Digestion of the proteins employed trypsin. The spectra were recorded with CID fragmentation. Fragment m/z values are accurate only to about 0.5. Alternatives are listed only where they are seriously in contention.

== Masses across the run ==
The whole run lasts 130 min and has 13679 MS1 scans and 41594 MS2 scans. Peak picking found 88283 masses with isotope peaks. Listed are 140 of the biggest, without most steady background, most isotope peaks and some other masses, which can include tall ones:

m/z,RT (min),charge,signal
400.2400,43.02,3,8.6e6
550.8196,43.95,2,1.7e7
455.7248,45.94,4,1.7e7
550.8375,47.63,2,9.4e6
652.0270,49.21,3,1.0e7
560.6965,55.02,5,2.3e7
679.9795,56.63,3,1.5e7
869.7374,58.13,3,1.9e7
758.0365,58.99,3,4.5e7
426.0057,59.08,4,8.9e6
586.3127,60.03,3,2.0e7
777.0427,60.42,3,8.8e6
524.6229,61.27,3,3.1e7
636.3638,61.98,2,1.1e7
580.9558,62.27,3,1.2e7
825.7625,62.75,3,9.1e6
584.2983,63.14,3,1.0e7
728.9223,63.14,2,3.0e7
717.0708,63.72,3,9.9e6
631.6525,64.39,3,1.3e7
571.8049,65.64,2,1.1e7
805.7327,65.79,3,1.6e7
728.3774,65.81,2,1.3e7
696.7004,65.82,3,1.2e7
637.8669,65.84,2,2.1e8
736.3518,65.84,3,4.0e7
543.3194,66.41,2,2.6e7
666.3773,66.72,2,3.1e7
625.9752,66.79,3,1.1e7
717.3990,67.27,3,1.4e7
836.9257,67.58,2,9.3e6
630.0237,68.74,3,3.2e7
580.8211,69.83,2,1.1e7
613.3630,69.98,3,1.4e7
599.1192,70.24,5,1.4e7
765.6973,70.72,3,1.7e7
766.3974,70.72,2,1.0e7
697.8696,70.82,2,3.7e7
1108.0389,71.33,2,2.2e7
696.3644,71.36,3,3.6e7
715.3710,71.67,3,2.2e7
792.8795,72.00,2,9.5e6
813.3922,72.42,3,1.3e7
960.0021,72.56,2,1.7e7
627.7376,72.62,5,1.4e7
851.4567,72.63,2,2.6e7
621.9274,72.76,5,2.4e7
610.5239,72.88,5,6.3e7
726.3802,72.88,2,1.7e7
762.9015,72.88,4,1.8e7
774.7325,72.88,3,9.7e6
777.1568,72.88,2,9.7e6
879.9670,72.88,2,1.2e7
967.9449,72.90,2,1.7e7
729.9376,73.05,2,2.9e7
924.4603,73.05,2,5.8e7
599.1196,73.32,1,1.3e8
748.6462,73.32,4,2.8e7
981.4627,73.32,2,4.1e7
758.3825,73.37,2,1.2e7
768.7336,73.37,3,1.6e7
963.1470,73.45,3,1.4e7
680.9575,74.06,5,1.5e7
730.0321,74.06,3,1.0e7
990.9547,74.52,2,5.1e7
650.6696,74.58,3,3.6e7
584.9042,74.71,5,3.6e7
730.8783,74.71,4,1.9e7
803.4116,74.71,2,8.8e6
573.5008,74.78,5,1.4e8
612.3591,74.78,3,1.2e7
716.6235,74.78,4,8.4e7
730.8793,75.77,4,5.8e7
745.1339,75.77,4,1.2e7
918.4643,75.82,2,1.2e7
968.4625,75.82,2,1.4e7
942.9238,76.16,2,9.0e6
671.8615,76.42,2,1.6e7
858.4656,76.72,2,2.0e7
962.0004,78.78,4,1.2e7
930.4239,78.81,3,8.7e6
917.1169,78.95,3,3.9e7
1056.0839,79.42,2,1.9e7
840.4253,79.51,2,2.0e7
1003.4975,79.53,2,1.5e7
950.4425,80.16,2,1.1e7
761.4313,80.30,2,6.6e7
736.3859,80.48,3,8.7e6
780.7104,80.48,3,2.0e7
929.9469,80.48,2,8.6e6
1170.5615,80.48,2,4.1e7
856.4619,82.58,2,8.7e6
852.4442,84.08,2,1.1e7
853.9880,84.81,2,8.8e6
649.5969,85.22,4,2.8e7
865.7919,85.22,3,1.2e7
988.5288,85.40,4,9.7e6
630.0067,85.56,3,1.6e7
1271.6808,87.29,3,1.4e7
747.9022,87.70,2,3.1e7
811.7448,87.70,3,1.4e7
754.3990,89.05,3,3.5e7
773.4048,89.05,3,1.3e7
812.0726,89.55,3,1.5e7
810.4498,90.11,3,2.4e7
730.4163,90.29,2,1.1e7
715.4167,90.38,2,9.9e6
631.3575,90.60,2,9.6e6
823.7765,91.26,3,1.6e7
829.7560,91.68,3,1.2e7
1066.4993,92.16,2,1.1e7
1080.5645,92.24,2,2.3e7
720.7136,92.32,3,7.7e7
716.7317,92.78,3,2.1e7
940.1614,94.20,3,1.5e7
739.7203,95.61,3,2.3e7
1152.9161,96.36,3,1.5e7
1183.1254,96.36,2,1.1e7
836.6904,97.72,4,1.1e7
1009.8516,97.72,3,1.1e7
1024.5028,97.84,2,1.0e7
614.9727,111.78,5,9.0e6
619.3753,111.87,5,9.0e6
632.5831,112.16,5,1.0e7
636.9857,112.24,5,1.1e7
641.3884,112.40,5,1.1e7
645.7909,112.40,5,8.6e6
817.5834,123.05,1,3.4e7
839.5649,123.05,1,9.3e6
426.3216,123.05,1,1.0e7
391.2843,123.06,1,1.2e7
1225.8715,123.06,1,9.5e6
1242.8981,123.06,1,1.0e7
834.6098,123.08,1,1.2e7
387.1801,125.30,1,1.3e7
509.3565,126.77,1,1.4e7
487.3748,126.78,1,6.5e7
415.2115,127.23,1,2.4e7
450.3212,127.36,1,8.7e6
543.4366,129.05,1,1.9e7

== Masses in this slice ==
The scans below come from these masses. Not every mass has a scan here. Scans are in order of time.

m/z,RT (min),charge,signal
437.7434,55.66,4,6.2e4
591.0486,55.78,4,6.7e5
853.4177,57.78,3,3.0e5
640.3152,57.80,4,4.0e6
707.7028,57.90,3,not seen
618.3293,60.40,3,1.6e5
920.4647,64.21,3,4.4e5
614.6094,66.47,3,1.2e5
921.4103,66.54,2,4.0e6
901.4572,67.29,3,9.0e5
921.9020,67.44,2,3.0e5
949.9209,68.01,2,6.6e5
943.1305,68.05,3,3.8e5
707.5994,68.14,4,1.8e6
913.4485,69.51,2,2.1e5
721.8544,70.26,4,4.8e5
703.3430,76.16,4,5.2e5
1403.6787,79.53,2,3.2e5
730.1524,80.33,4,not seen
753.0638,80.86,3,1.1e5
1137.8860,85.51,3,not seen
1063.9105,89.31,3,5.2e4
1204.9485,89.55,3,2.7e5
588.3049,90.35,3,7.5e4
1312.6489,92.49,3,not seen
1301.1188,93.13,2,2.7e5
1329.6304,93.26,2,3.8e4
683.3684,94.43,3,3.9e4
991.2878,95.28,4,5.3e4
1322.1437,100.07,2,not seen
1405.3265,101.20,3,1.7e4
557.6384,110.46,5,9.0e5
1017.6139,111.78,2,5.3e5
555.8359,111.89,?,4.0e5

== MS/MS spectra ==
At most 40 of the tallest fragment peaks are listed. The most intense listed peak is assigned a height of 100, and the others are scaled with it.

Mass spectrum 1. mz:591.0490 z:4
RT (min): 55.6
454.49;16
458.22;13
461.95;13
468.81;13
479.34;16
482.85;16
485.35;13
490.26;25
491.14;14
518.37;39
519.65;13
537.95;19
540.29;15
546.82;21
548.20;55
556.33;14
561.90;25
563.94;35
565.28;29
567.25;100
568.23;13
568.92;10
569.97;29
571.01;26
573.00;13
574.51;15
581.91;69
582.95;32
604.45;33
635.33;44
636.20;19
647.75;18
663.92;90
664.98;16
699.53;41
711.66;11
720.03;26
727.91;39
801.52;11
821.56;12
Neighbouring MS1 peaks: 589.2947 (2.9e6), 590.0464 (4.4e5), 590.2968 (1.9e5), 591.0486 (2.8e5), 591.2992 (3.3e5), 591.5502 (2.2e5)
Shortlist:
1) GQH[+57.0215]VPGSPFQFTVGPLGEGGAHK: long shot
2) [+57.0215]-GQHVPGSPFQFTVGPLGEGGAHK: long shot
The site of the modification is ambiguous.
Fragment ions, assuming the first:
548.20	y16³⁺
635.33	y13²⁺
699.53	y14²⁺
561.90	y12²⁺
546.82	b10²⁺
479.34	b4
482.85	b9²⁺
821.56	y16²⁺

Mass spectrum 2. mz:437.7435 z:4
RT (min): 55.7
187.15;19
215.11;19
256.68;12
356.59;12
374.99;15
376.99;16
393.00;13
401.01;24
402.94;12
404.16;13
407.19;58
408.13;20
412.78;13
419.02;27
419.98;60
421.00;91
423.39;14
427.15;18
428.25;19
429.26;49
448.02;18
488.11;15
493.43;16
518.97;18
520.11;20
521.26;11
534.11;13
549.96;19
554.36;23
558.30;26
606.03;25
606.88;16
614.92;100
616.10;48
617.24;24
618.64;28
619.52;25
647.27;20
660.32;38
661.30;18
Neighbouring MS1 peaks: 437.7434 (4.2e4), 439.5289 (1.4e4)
Shortlist:
1) NRLQEAC[+57.0215]KDILLFK: near certain
Fragment ions:
614.92	b10²⁺
407.19	y3
558.30	b9²⁺
554.36	y9²⁺
408.13	y3 iso1
518.97	y8²⁺
256.68	b4²⁺

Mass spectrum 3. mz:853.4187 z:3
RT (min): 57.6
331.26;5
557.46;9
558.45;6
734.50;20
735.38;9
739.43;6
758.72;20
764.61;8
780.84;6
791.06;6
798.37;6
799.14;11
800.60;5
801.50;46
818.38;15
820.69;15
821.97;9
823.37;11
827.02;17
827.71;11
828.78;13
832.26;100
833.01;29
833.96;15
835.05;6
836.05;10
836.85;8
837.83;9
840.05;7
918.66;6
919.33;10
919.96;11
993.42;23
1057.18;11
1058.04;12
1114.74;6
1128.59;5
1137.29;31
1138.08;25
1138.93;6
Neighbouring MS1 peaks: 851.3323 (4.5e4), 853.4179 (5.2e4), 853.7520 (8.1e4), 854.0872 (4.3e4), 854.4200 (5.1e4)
Shortlist:
1) VWC[+57.0215]QFLQEGC[+57.0215]HPLVTSAVDRR: near certain
Fragment ions:
1137.29	y19²⁺
993.42	y17²⁺
734.50	y13²⁺
758.72	y19³⁺
820.69	y20³⁺
828.78	b13²⁺
1057.18	b18²⁺ or y18²⁺
799.14	y14²⁺
919.33	y16²⁺ or b15-H2O²⁺
557.46	y10²⁺
1114.74	b19²⁺
331.26	y2

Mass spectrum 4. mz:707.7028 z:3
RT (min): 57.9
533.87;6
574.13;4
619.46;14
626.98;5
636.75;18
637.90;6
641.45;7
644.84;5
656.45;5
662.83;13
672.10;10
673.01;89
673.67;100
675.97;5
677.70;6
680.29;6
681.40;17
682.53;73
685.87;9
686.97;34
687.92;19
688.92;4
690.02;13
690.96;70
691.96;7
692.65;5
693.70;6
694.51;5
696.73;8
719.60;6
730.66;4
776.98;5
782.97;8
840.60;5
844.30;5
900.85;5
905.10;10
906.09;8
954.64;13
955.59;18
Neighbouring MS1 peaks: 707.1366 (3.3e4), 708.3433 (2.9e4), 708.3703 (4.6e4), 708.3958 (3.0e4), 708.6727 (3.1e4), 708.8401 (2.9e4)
Shortlist:
1) NVVEELLSGNPHIEKESAR: very likely
Fragment ions:
619.46	y11²⁺
954.64	y17²⁺
662.83	y12²⁺
905.10	y16²⁺
533.87	y9²⁺
840.60	y15²⁺

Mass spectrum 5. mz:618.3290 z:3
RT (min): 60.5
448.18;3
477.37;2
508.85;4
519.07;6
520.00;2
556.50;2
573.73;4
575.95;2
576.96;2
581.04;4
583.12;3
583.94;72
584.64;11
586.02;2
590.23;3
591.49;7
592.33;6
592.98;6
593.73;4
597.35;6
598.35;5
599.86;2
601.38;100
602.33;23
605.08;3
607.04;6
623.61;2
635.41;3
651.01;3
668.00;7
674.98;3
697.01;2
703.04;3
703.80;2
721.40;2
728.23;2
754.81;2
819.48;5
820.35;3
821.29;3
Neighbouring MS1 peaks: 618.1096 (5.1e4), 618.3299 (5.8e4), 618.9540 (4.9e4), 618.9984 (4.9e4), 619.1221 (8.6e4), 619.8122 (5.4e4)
Shortlist:
1) [+57.0215]-ASFSKPLFQTVAAIC[+57.0215]R: long shot
Fragment ions:
519.07	y4
448.18	y3
590.23	y5
520.00	y4 iso1

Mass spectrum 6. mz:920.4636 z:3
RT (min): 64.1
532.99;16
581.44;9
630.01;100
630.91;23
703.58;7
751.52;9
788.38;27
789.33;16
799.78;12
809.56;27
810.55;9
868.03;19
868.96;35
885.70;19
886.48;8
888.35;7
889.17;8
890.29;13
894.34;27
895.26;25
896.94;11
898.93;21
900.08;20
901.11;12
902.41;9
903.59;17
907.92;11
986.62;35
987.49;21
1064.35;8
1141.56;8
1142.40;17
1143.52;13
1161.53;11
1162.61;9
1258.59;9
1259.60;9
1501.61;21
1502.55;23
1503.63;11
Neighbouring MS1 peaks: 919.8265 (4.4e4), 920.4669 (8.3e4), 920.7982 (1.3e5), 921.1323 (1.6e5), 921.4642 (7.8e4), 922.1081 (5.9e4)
Shortlist:
1) [+57.0215]-VREAFQPQEPDFPPPPPDLEQLR: long shot
Fragment ions:
630.01	y11²⁺
986.62	y17²⁺
809.56	y14²⁺
788.38	b6
1501.61	b12
1142.40	b9
532.99	y9²⁺
789.33	b6 iso1
1143.52	b9 iso1
799.78	b13²⁺
896.94	b15²⁺
1161.53	y10
1258.59	y11
1162.61	y10 iso1
1259.60	y11 iso1
751.52	b12²⁺
581.44	y10²⁺
1064.35	y9
703.58	y12²⁺

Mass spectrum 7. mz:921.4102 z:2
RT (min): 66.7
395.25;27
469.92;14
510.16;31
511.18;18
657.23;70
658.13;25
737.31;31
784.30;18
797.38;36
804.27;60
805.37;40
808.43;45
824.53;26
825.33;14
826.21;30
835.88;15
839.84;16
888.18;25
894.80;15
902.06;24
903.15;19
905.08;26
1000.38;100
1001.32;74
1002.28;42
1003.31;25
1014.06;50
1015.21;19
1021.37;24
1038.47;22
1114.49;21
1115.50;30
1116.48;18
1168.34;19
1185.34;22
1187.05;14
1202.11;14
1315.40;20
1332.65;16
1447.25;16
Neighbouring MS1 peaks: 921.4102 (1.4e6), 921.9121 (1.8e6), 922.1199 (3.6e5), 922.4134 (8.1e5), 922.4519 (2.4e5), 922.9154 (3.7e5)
Shortlist:
1) FTYDNSNPVFFDGYR: near certain
Fragment ions:
1000.38	y8
1001.32	y8 iso1
657.23	y5
804.27	y6
805.37	y6 iso1
797.38	y13²⁺
510.16	y4
395.25	y3
658.13	y5 iso1
1021.37	b9-NH3
1185.34	b10
1038.47	b9
1114.49	y9
1168.34	b10-NH3
1332.65	b11

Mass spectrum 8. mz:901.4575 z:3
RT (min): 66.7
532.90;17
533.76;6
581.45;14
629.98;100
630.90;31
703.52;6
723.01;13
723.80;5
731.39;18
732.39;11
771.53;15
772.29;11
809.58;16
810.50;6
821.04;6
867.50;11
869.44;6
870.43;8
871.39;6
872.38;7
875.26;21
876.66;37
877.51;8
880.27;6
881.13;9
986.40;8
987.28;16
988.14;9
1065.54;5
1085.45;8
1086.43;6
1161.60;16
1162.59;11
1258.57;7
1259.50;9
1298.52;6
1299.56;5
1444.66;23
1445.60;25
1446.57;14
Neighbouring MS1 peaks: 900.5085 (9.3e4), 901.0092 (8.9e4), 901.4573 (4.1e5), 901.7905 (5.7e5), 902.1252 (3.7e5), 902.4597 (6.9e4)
Shortlist:
1) VREAFQPQEPDFPPPPPDLEQLR: very likely
Fragment ions:
629.98	y11²⁺
1445.60	b12 iso1
1444.66	b12
731.39	b6
532.90	y9²⁺
1161.60	y10
809.58	y14²⁺
771.53	b13²⁺
581.45	y10²⁺
723.01	b12²⁺
1162.59	y10 iso1
1085.45	b9
986.40	y17²⁺
870.43	y7
1258.57	y11
703.52	y12²⁺
1086.43	b9 iso1

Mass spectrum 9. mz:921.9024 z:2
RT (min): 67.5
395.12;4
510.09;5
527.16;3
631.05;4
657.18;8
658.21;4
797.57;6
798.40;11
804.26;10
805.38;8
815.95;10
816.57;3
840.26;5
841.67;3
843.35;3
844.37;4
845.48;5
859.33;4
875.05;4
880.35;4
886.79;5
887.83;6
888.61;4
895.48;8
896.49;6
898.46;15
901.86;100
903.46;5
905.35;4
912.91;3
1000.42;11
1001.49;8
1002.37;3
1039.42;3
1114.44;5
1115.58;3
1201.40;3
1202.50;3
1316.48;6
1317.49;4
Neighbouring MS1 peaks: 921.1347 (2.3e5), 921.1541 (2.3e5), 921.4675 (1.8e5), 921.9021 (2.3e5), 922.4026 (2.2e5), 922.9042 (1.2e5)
Relative to scan 7, the neutral mass is about 0.98 Da heavier. Recurring here: scan 7's y3, y5, y6, y8 and y9.
Shortlist:
1) FTYDN[+0.9840]SNPVFFDGYR: toss-up
2) FTYDNSN[+0.9840]PVFFDGYR: toss-up
The site of the modification is ambiguous.
Fragment ions, assuming the first:
1000.42	y8
804.26	y6
657.18	y5
1001.49	y8 iso1
903.46	y7
1114.44	y9
658.21	y5 iso1
395.12	y3
843.35	b7
1115.58	y9 iso1
1039.42	b9
912.91	p-H2O²⁺
527.16	b4
1201.40	y10

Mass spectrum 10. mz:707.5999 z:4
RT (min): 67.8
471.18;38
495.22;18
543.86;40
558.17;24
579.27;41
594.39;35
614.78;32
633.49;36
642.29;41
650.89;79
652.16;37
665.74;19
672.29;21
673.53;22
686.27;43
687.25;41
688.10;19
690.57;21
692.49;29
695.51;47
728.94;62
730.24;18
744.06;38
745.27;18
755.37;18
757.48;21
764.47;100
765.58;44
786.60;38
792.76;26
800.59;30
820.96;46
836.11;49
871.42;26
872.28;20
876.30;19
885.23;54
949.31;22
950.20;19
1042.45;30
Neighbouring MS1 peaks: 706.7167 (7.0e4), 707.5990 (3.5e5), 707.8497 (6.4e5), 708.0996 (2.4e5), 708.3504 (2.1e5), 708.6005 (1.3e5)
Shortlist:
1) C[+57.0215]DRVDQLTAQLADLAARGEGESPQAR: near certain
Fragment ions:
764.47	y15²⁺
650.89	b11²⁺
728.94	y14²⁺
885.23	y17²⁺ or b25³⁺
836.11	b15²⁺
695.51	b19³⁺
820.96	y16²⁺
686.27	b12²⁺
543.86	y10²⁺
786.60	b22³⁺
744.06	b13²⁺ or y7
471.18	y4
633.49	b17³⁺
594.39	b10²⁺
800.59	b14²⁺
1042.45	b19²⁺ or b9-NH3
871.42	b16²⁺
558.17	y5
949.31	b17²⁺
757.48	b21³⁺
755.37	y15-H2O²⁺

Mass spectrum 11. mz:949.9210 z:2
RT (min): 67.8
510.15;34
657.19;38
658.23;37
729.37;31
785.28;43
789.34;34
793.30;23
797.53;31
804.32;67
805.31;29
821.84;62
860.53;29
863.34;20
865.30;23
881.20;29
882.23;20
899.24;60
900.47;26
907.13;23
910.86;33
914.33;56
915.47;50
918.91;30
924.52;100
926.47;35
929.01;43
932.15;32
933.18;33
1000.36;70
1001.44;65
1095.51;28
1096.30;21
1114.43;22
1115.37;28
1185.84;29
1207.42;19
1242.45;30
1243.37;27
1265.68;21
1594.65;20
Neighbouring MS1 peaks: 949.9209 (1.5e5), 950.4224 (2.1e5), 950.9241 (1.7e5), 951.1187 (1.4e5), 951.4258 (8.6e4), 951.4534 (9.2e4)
Against scan 7, this peptide measures about 57.02 Da heavier. Recurring here: scan 7's y4, y5, y6, y8, y9 and y13²⁺. Moved by the same mass: scan 7's b9 to 1095.51, b10 to 1242.45.
Shortlist:
1) [+57.0215]-FTYDNSNPVFFDGYR: likely
Fragment ions:
1000.36	y8
804.32	y6
899.24	b7
785.28	b6
657.19	y5
510.15	y4
797.53	y13²⁺
1242.45	b10
805.31	y6 iso1
881.20	b7-H2O
1095.51	b9
1243.37	b10 iso1
1114.43	y9

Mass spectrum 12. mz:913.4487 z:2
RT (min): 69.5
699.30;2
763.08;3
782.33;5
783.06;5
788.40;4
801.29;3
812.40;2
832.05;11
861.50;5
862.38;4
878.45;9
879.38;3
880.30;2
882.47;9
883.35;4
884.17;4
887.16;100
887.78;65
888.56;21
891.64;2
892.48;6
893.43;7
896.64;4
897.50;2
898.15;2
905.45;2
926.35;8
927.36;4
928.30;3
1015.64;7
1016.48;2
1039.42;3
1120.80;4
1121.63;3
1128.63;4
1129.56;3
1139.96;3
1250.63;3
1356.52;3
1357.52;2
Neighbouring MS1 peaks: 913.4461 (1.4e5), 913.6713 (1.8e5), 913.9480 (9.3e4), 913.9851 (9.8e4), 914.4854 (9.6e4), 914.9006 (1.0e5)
Shortlist:
1) [+57.0215]-VSLLDDTVYEC[+57.0215]VVEK: long shot
Fragment ions:
882.47	b8-H2O
926.35	y7
883.35	b8-H2O iso1
927.36	y7 iso1
1356.52	y11
801.29	b7
1357.52	y11 iso1

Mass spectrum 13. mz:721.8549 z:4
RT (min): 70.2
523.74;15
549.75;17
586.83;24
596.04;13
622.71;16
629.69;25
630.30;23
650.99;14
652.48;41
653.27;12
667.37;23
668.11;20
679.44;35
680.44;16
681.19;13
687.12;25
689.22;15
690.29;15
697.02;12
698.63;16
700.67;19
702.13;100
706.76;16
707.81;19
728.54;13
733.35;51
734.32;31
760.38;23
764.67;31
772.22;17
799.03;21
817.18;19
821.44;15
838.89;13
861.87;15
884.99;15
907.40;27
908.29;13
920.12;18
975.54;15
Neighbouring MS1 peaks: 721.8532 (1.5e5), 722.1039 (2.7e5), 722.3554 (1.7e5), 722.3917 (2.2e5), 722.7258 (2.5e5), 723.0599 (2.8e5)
Shortlist: no peptide assigned

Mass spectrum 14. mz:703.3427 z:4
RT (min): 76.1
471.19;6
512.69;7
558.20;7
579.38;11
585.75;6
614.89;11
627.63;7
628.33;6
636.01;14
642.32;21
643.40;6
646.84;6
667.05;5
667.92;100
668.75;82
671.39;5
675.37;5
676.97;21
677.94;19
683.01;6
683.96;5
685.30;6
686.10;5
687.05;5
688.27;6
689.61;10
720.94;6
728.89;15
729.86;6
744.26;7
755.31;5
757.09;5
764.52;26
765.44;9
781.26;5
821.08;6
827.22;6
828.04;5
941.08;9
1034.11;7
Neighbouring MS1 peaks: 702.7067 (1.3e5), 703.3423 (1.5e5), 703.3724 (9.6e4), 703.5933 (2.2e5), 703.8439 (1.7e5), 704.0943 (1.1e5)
Shortlist:
1) C[+57.0215]DRVDQ[-17.0265]LTAQLADLAARGEGESPQAR: toss-up
2) C[+57.0215]DRVDQLTAQ[-17.0265]LADLAARGEGESPQAR: long shot
The site of the modification is ambiguous.
Fragment ions, assuming the first:
764.52	y15²⁺
642.32	b11²⁺
728.89	y14²⁺
579.38	y11²⁺
614.89	y12²⁺
689.61	b19³⁺
941.08	b17²⁺
744.26	y7
1034.11	b19²⁺
558.20	y5
471.19	y4
821.08	y16²⁺
757.09	b6
671.39	y13²⁺

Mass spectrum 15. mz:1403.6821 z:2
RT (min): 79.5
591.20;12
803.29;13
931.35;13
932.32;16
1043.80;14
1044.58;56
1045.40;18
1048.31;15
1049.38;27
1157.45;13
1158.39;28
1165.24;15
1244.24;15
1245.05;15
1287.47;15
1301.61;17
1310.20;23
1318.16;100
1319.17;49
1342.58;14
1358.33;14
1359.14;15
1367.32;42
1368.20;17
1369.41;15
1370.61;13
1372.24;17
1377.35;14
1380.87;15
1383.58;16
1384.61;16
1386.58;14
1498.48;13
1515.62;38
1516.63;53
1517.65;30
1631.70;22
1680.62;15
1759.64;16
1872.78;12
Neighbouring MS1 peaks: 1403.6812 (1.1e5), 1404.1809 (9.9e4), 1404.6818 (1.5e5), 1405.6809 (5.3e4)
Shortlist:
1) [+57.0215]-DFSALESQLQDTQELLQEENRQK: long shot
Fragment ions:
1044.58	y8
1515.62	y12
1158.39	b10-H2O
1631.70	b14-H2O
1045.40	y8 iso1
1165.24	y19²⁺
1048.31	b9
1244.24	y21²⁺
1043.80	y17²⁺
931.35	y7
803.29	y6
1157.45	y9
591.20	b5

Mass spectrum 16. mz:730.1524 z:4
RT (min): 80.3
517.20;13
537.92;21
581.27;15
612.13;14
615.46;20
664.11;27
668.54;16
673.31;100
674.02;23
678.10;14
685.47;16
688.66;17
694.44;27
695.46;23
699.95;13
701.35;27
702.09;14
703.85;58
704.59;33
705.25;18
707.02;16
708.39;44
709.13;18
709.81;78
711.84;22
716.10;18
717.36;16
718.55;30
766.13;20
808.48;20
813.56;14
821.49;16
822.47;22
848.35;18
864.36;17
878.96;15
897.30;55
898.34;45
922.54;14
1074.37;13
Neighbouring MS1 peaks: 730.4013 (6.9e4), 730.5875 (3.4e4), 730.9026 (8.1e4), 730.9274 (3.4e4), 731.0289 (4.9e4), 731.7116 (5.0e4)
Shortlist:
1) DIPKRPFSQC[+57.0215]LSTIISPLFAELKEK: very likely
Fragment ions:
897.30	y23³⁺
694.44	y12²⁺
822.47	b14²⁺ or y21³⁺
537.92	y9²⁺
766.13	b13²⁺
615.46	b10²⁺ or b16³⁺
864.36	y7
717.36	y6
878.96	b15²⁺
813.56	b14-H2O²⁺
922.54	b16²⁺
517.20	y4

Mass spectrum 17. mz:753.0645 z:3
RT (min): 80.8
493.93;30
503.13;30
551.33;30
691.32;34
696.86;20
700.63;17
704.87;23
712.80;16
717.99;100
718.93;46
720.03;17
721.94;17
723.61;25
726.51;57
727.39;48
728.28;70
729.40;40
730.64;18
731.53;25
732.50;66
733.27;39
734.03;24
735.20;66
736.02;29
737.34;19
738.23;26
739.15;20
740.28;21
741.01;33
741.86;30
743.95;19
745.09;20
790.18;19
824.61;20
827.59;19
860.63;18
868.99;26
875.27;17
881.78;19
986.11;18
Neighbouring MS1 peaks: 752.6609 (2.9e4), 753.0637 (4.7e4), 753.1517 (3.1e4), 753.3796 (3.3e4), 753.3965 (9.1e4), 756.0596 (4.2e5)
Shortlist:
1) AVVIIIMDTSLDPVDTAADAAR: very likely
Fragment ions:
551.33	y11²⁺
493.93	y10²⁺
503.13	y5
868.99	b17-H2O²⁺
740.28	b7
790.18	y8
881.78	y17²⁺

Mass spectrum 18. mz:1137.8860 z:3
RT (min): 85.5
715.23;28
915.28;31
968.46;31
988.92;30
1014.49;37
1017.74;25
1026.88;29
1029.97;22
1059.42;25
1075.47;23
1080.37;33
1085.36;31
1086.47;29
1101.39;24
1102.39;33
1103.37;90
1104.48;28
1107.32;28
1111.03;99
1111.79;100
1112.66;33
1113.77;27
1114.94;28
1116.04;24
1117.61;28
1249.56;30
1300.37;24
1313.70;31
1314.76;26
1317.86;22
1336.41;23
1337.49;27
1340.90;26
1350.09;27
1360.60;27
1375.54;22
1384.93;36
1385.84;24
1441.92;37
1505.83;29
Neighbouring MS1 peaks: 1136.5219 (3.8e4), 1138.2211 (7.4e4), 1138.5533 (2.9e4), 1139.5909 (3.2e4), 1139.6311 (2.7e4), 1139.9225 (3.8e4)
Shortlist:
1) RC[+57.0215]PSGPGTFTFQTSQGNDIFQAVEAAIQQQK: very likely
Fragment ions:
1014.49	y9
1384.93	b26²⁺
1102.39	y20²⁺
915.28	y8
1313.70	b24²⁺
1085.36	y10
1249.56	b23²⁺
1026.88	b19²⁺
715.23	y6
1360.60	y12
1300.37	y23²⁺
1336.41	b12
1375.54	b26-H2O²⁺

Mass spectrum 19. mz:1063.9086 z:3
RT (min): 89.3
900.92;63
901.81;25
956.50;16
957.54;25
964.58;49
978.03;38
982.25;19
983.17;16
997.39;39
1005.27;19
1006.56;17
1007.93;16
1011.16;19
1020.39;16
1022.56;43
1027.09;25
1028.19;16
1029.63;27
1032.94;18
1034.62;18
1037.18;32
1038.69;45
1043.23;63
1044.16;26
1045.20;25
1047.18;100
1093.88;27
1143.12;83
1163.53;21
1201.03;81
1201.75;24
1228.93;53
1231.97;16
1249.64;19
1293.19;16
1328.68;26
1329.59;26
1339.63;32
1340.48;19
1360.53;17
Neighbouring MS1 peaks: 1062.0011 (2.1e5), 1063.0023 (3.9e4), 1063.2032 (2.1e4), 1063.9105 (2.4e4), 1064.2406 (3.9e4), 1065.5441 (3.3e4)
Shortlist: no confident match

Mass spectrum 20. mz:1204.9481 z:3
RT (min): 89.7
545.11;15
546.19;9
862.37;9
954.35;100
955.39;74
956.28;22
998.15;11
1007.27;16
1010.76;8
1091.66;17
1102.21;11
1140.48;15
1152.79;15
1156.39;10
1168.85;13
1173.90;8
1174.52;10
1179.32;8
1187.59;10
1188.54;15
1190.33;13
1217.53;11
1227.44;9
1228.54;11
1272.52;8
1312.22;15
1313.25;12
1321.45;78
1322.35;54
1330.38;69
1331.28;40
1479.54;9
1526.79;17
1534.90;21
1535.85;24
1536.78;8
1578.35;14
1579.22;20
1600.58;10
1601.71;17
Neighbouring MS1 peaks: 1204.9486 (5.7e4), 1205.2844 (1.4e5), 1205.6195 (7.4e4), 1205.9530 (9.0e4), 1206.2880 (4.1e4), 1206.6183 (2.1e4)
Shortlist:
1) RAATAPLLEAVDNLSAFASNPEFSSVPAQISPEGR: toss-up
Fragment ions:
954.35	y9
1321.45	b26-H2O²⁺ or b26-NH3²⁺
955.39	y9 iso1
1330.38	b26²⁺
1534.90	b30²⁺
1007.27	b20²⁺
1140.48	y11
545.11	y5
1578.35	b31²⁺
1228.54	b24-NH3²⁺ or b24-H2O²⁺
998.15	b20-H2O²⁺
1600.58	y15
862.37	b17-NH3²⁺ or b17-H2O²⁺
1227.44	y12
1010.76	y19²⁺

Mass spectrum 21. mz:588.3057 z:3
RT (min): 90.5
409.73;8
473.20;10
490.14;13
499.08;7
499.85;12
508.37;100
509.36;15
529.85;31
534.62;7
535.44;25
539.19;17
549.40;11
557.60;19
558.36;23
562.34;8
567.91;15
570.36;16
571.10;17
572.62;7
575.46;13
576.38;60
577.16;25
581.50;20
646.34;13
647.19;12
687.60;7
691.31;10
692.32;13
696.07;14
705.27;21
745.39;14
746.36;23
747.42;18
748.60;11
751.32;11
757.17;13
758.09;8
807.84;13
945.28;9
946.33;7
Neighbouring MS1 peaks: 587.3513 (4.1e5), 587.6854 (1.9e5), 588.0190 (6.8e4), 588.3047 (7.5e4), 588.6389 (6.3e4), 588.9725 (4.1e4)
Shortlist:
1) [+57.0215]-GSLDTMLGLLQSDLSR: long shot
2) GSLDTM[+57.0215]LGLLQSDLSR: long shot
The site of the modification is ambiguous.
Fragment ions, assuming the first:
529.85	b10²⁺
705.27	y6
757.17	b7-H2O
490.14	y4
751.32	b14²⁺
473.20	b9²⁺ or y4-NH3
945.28	b9
758.09	b7-H2O iso1
409.73	y7²⁺

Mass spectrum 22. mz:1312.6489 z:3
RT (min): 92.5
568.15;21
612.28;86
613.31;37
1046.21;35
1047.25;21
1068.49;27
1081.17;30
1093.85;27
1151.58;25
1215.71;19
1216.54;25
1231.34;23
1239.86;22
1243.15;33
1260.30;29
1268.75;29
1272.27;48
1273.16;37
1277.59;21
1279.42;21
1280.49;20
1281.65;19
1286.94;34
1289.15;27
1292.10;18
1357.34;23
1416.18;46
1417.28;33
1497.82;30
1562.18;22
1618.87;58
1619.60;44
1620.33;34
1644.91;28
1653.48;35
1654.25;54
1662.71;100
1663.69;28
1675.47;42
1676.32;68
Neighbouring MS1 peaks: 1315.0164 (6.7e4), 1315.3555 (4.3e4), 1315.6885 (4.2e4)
Shortlist:
1) ENENVINEYSSILEDQRLYIDETVNDNIPLNLR picked at isotope +1: toss-up
2) ENENVINEYSSILEDQ[+0.9840]RLYIDETVNDNIPLNLR: long shot
Fragment ions, assuming the first:
1662.71	b28²⁺
612.28	y5
1618.87	y27²⁺
1272.27	y21²⁺
1416.18	y24²⁺
1675.47	y28²⁺
613.31	y5 iso1
1653.48	b28-H2O²⁺
1268.75	y11
1068.49	y9
1093.85	y18²⁺
1151.58	y19²⁺
1231.34	y31³⁺
1562.18	y26²⁺
1279.42	b11
568.15	b5-H2O
1280.49	b11 iso1
1215.71	y20²⁺

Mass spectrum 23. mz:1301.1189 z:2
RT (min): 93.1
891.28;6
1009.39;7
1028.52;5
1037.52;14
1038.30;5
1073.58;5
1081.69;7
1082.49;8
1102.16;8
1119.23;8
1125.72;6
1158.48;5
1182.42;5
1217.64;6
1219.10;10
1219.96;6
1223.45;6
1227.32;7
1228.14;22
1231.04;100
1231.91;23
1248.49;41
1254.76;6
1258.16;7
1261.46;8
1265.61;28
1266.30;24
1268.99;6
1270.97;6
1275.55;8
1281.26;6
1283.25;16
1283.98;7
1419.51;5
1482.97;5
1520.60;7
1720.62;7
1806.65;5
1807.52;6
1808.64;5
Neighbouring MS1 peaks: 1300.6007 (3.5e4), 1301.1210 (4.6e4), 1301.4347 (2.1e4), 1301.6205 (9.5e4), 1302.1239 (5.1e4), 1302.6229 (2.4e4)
Shortlist:
1) GVEIEGPLSAQTNWDIAHMISGFE: near certain
Fragment ions:
1037.52	y19²⁺
1082.49	b20²⁺
1102.16	y20²⁺
1520.60	y13
1081.69	b11
1807.52	y16 iso1
891.28	y8
1182.42	b12
1806.65	y16
1419.51	y12
1158.48	y21²⁺

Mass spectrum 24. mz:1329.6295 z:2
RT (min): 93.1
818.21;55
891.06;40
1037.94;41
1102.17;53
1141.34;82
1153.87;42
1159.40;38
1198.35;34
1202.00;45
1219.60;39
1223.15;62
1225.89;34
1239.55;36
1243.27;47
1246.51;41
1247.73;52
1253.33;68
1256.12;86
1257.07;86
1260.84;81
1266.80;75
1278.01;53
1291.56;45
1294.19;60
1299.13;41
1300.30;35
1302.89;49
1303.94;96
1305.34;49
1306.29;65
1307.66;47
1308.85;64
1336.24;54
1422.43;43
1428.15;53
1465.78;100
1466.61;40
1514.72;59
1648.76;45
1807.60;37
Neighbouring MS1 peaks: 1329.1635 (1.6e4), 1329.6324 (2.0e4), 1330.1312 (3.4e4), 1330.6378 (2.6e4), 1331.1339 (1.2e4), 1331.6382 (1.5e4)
Shortlist:
1) [+57.0215]-GVEIEGPLSAQTNWDIAHMISGFE: long shot
Fragment ions:
1223.15	y22²⁺
1102.17	y20²⁺
1648.76	y14
1239.55	b12

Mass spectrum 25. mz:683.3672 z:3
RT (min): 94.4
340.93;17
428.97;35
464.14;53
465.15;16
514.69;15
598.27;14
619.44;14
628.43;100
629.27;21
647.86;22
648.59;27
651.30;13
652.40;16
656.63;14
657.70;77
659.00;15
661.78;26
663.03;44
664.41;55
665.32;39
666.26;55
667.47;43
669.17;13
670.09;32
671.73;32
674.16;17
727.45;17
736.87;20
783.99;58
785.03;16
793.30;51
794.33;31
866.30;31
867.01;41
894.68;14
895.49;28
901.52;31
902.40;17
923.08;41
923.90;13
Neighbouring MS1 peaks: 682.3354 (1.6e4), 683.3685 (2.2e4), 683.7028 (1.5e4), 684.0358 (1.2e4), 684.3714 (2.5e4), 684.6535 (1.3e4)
Shortlist:
1) [+57.0215]-AIENIDTLTNLESLFLGK: long shot
Fragment ions:
628.43	b11²⁺
783.99	b14-H2O²⁺
664.41	y6
464.14	y4
793.30	y7
923.08	b16²⁺
794.33	y7 iso1
866.30	b15²⁺
727.45	b13-H2O²⁺
465.15	y4 iso1
514.69	b9²⁺
598.27	b5
619.44	b11-H2O²⁺

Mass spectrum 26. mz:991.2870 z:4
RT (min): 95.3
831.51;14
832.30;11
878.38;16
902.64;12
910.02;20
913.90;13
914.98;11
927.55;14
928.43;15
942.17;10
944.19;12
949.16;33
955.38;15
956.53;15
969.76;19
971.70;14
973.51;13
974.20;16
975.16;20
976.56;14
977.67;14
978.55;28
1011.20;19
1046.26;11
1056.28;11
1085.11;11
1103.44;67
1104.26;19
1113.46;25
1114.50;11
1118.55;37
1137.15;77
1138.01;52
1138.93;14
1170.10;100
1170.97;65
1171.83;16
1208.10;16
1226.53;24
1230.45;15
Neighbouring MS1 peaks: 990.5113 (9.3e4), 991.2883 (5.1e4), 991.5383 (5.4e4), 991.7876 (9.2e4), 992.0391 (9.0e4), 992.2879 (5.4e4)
Shortlist:
1) AVGNIVTGDDIQTQVILNC[+57.0215]SALQSLLHLLSSPKESIK: very likely
Fragment ions:
1170.10	y21²⁺ or y32³⁺
1137.15	y31³⁺
1103.44	y30³⁺
1226.53	y22²⁺
1056.28	y19²⁺

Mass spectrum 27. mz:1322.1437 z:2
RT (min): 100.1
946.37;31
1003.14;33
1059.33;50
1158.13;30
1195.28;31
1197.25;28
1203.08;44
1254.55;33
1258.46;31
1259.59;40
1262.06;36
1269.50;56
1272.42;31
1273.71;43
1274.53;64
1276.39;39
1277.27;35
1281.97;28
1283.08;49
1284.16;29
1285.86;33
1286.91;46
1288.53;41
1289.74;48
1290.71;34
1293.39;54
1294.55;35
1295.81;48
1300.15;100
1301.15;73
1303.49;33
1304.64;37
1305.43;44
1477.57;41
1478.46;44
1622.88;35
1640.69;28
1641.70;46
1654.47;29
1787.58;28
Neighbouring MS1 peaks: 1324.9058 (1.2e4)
Shortlist:
1) [+57.0215]-ASDSPIDLFYGDFVGDISEAVIQK: long shot
Fragment ions:
1059.33	y10
1641.70	b15
1305.43	y12
1478.46	y14 iso1
1477.57	y14
1003.14	b9
1640.69	y15
1787.58	y16

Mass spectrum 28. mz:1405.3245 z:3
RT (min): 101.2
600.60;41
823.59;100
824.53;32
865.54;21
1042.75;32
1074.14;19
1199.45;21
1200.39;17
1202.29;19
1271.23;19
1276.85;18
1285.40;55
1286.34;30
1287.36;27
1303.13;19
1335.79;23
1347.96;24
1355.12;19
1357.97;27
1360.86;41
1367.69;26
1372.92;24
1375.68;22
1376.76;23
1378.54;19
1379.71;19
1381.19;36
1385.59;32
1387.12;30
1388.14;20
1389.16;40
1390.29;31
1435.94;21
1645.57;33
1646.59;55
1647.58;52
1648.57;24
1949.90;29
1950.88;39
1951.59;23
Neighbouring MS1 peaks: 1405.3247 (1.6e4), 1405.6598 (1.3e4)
Shortlist:
1) LAINSDLC[+57.0215]C[+57.0215]SSQDLEFTLQ[+0.9840]C[+57.0215]LVPDFSPPIETPGFGER: long shot
2) LAINSDLC[+57.0215]C[+57.0215]SSQDLEFTLQC[+57.0215]LVPDFSPPIETPGFGER picked at isotope +1: long shot
Fragment ions, assuming the first:
823.59	y15²⁺
1285.40	b22²⁺
600.60	y11²⁺
1645.57	y15
1949.90	y34-H2O²⁺
1375.68	y24²⁺
1199.45	y11
1074.14	y19²⁺
1200.39	y11 iso1

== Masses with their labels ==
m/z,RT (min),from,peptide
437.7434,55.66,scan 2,NRLQEAC[+57.0215]KDILLFK
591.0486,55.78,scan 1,GQH[+57.0215]VPGSPFQFTVGPLGEGGAHK (only a guess)
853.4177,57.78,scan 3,VWC[+57.0215]QFLQEGC[+57.0215]HPLVTSAVDRR
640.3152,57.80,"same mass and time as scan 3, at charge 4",VWC[+57.0215]QFLQEGC[+57.0215]HPLVTSAVDRR
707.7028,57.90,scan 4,NVVEELLSGNPHIEKESAR
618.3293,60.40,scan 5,[+57.0215]-ASFSKPLFQTVAAIC[+57.0215]R (only a guess)
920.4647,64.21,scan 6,[+57.0215]-VREAFQPQEPDFPPPPPDLEQLR (only a guess)
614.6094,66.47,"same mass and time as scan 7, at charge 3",FTYDNSNPVFFDGYR
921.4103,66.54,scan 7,FTYDNSNPVFFDGYR
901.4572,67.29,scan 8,VREAFQPQEPDFPPPPPDLEQLR
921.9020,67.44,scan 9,FTYDN[+0.9840]SNPVFFDGYR (site uncertain)
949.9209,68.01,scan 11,[+57.0215]-FTYDNSNPVFFDGYR (uncertain)
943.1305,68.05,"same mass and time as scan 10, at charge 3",C[+57.0215]DRVDQLTAQLADLAARGEGESPQAR
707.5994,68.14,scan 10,C[+57.0215]DRVDQLTAQLADLAARGEGESPQAR
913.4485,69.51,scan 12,[+57.0215]-VSLLDDTVYEC[+57.0215]VVEK (only a guess)
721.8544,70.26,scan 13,unknown
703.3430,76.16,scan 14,C[+57.0215]DRVDQ[-17.0265]LTAQLADLAARGEGESPQAR (only a guess)
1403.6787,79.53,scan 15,[+57.0215]-DFSALESQLQDTQELLQEENRQK (only a guess)
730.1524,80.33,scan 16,DIPKRPFSQC[+57.0215]LSTIISPLFAELKEK
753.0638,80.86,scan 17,AVVIIIMDTSLDPVDTAADAAR
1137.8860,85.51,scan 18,RC[+57.0215]PSGPGTFTFQTSQGNDIFQAVEAAIQQQK
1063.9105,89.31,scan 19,unknown
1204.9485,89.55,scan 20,RAATAPLLEAVDNLSAFASNPEFSSVPAQISPEGR (uncertain)
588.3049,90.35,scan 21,[+57.0215]-GSLDTMLGLLQSDLSR (only a guess)
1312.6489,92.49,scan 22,ENENVINEYSSILEDQRLYIDETVNDNIPLNLR picked at isotope +1 (uncertain)
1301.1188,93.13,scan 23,GVEIEGPLSAQTNWDIAHMISGFE
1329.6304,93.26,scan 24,[+57.0215]-GVEIEGPLSAQTNWDIAHMISGFE (only a guess)
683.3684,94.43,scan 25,[+57.0215]-AIENIDTLTNLESLFLGK (only a guess)
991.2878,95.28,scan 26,AVGNIVTGDDIQTQVILNC[+57.0215]SALQSLLHLLSSPKESIK
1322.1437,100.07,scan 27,[+57.0215]-ASDSPIDLFYGDFVGDISEAVIQK (only a guess)
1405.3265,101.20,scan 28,LAINSDLC[+57.0215]C[+57.0215]SSQDLEFTLQ[+0.9840]C[+57.0215]LVPDFSPPIETPGFGER (only a guess)
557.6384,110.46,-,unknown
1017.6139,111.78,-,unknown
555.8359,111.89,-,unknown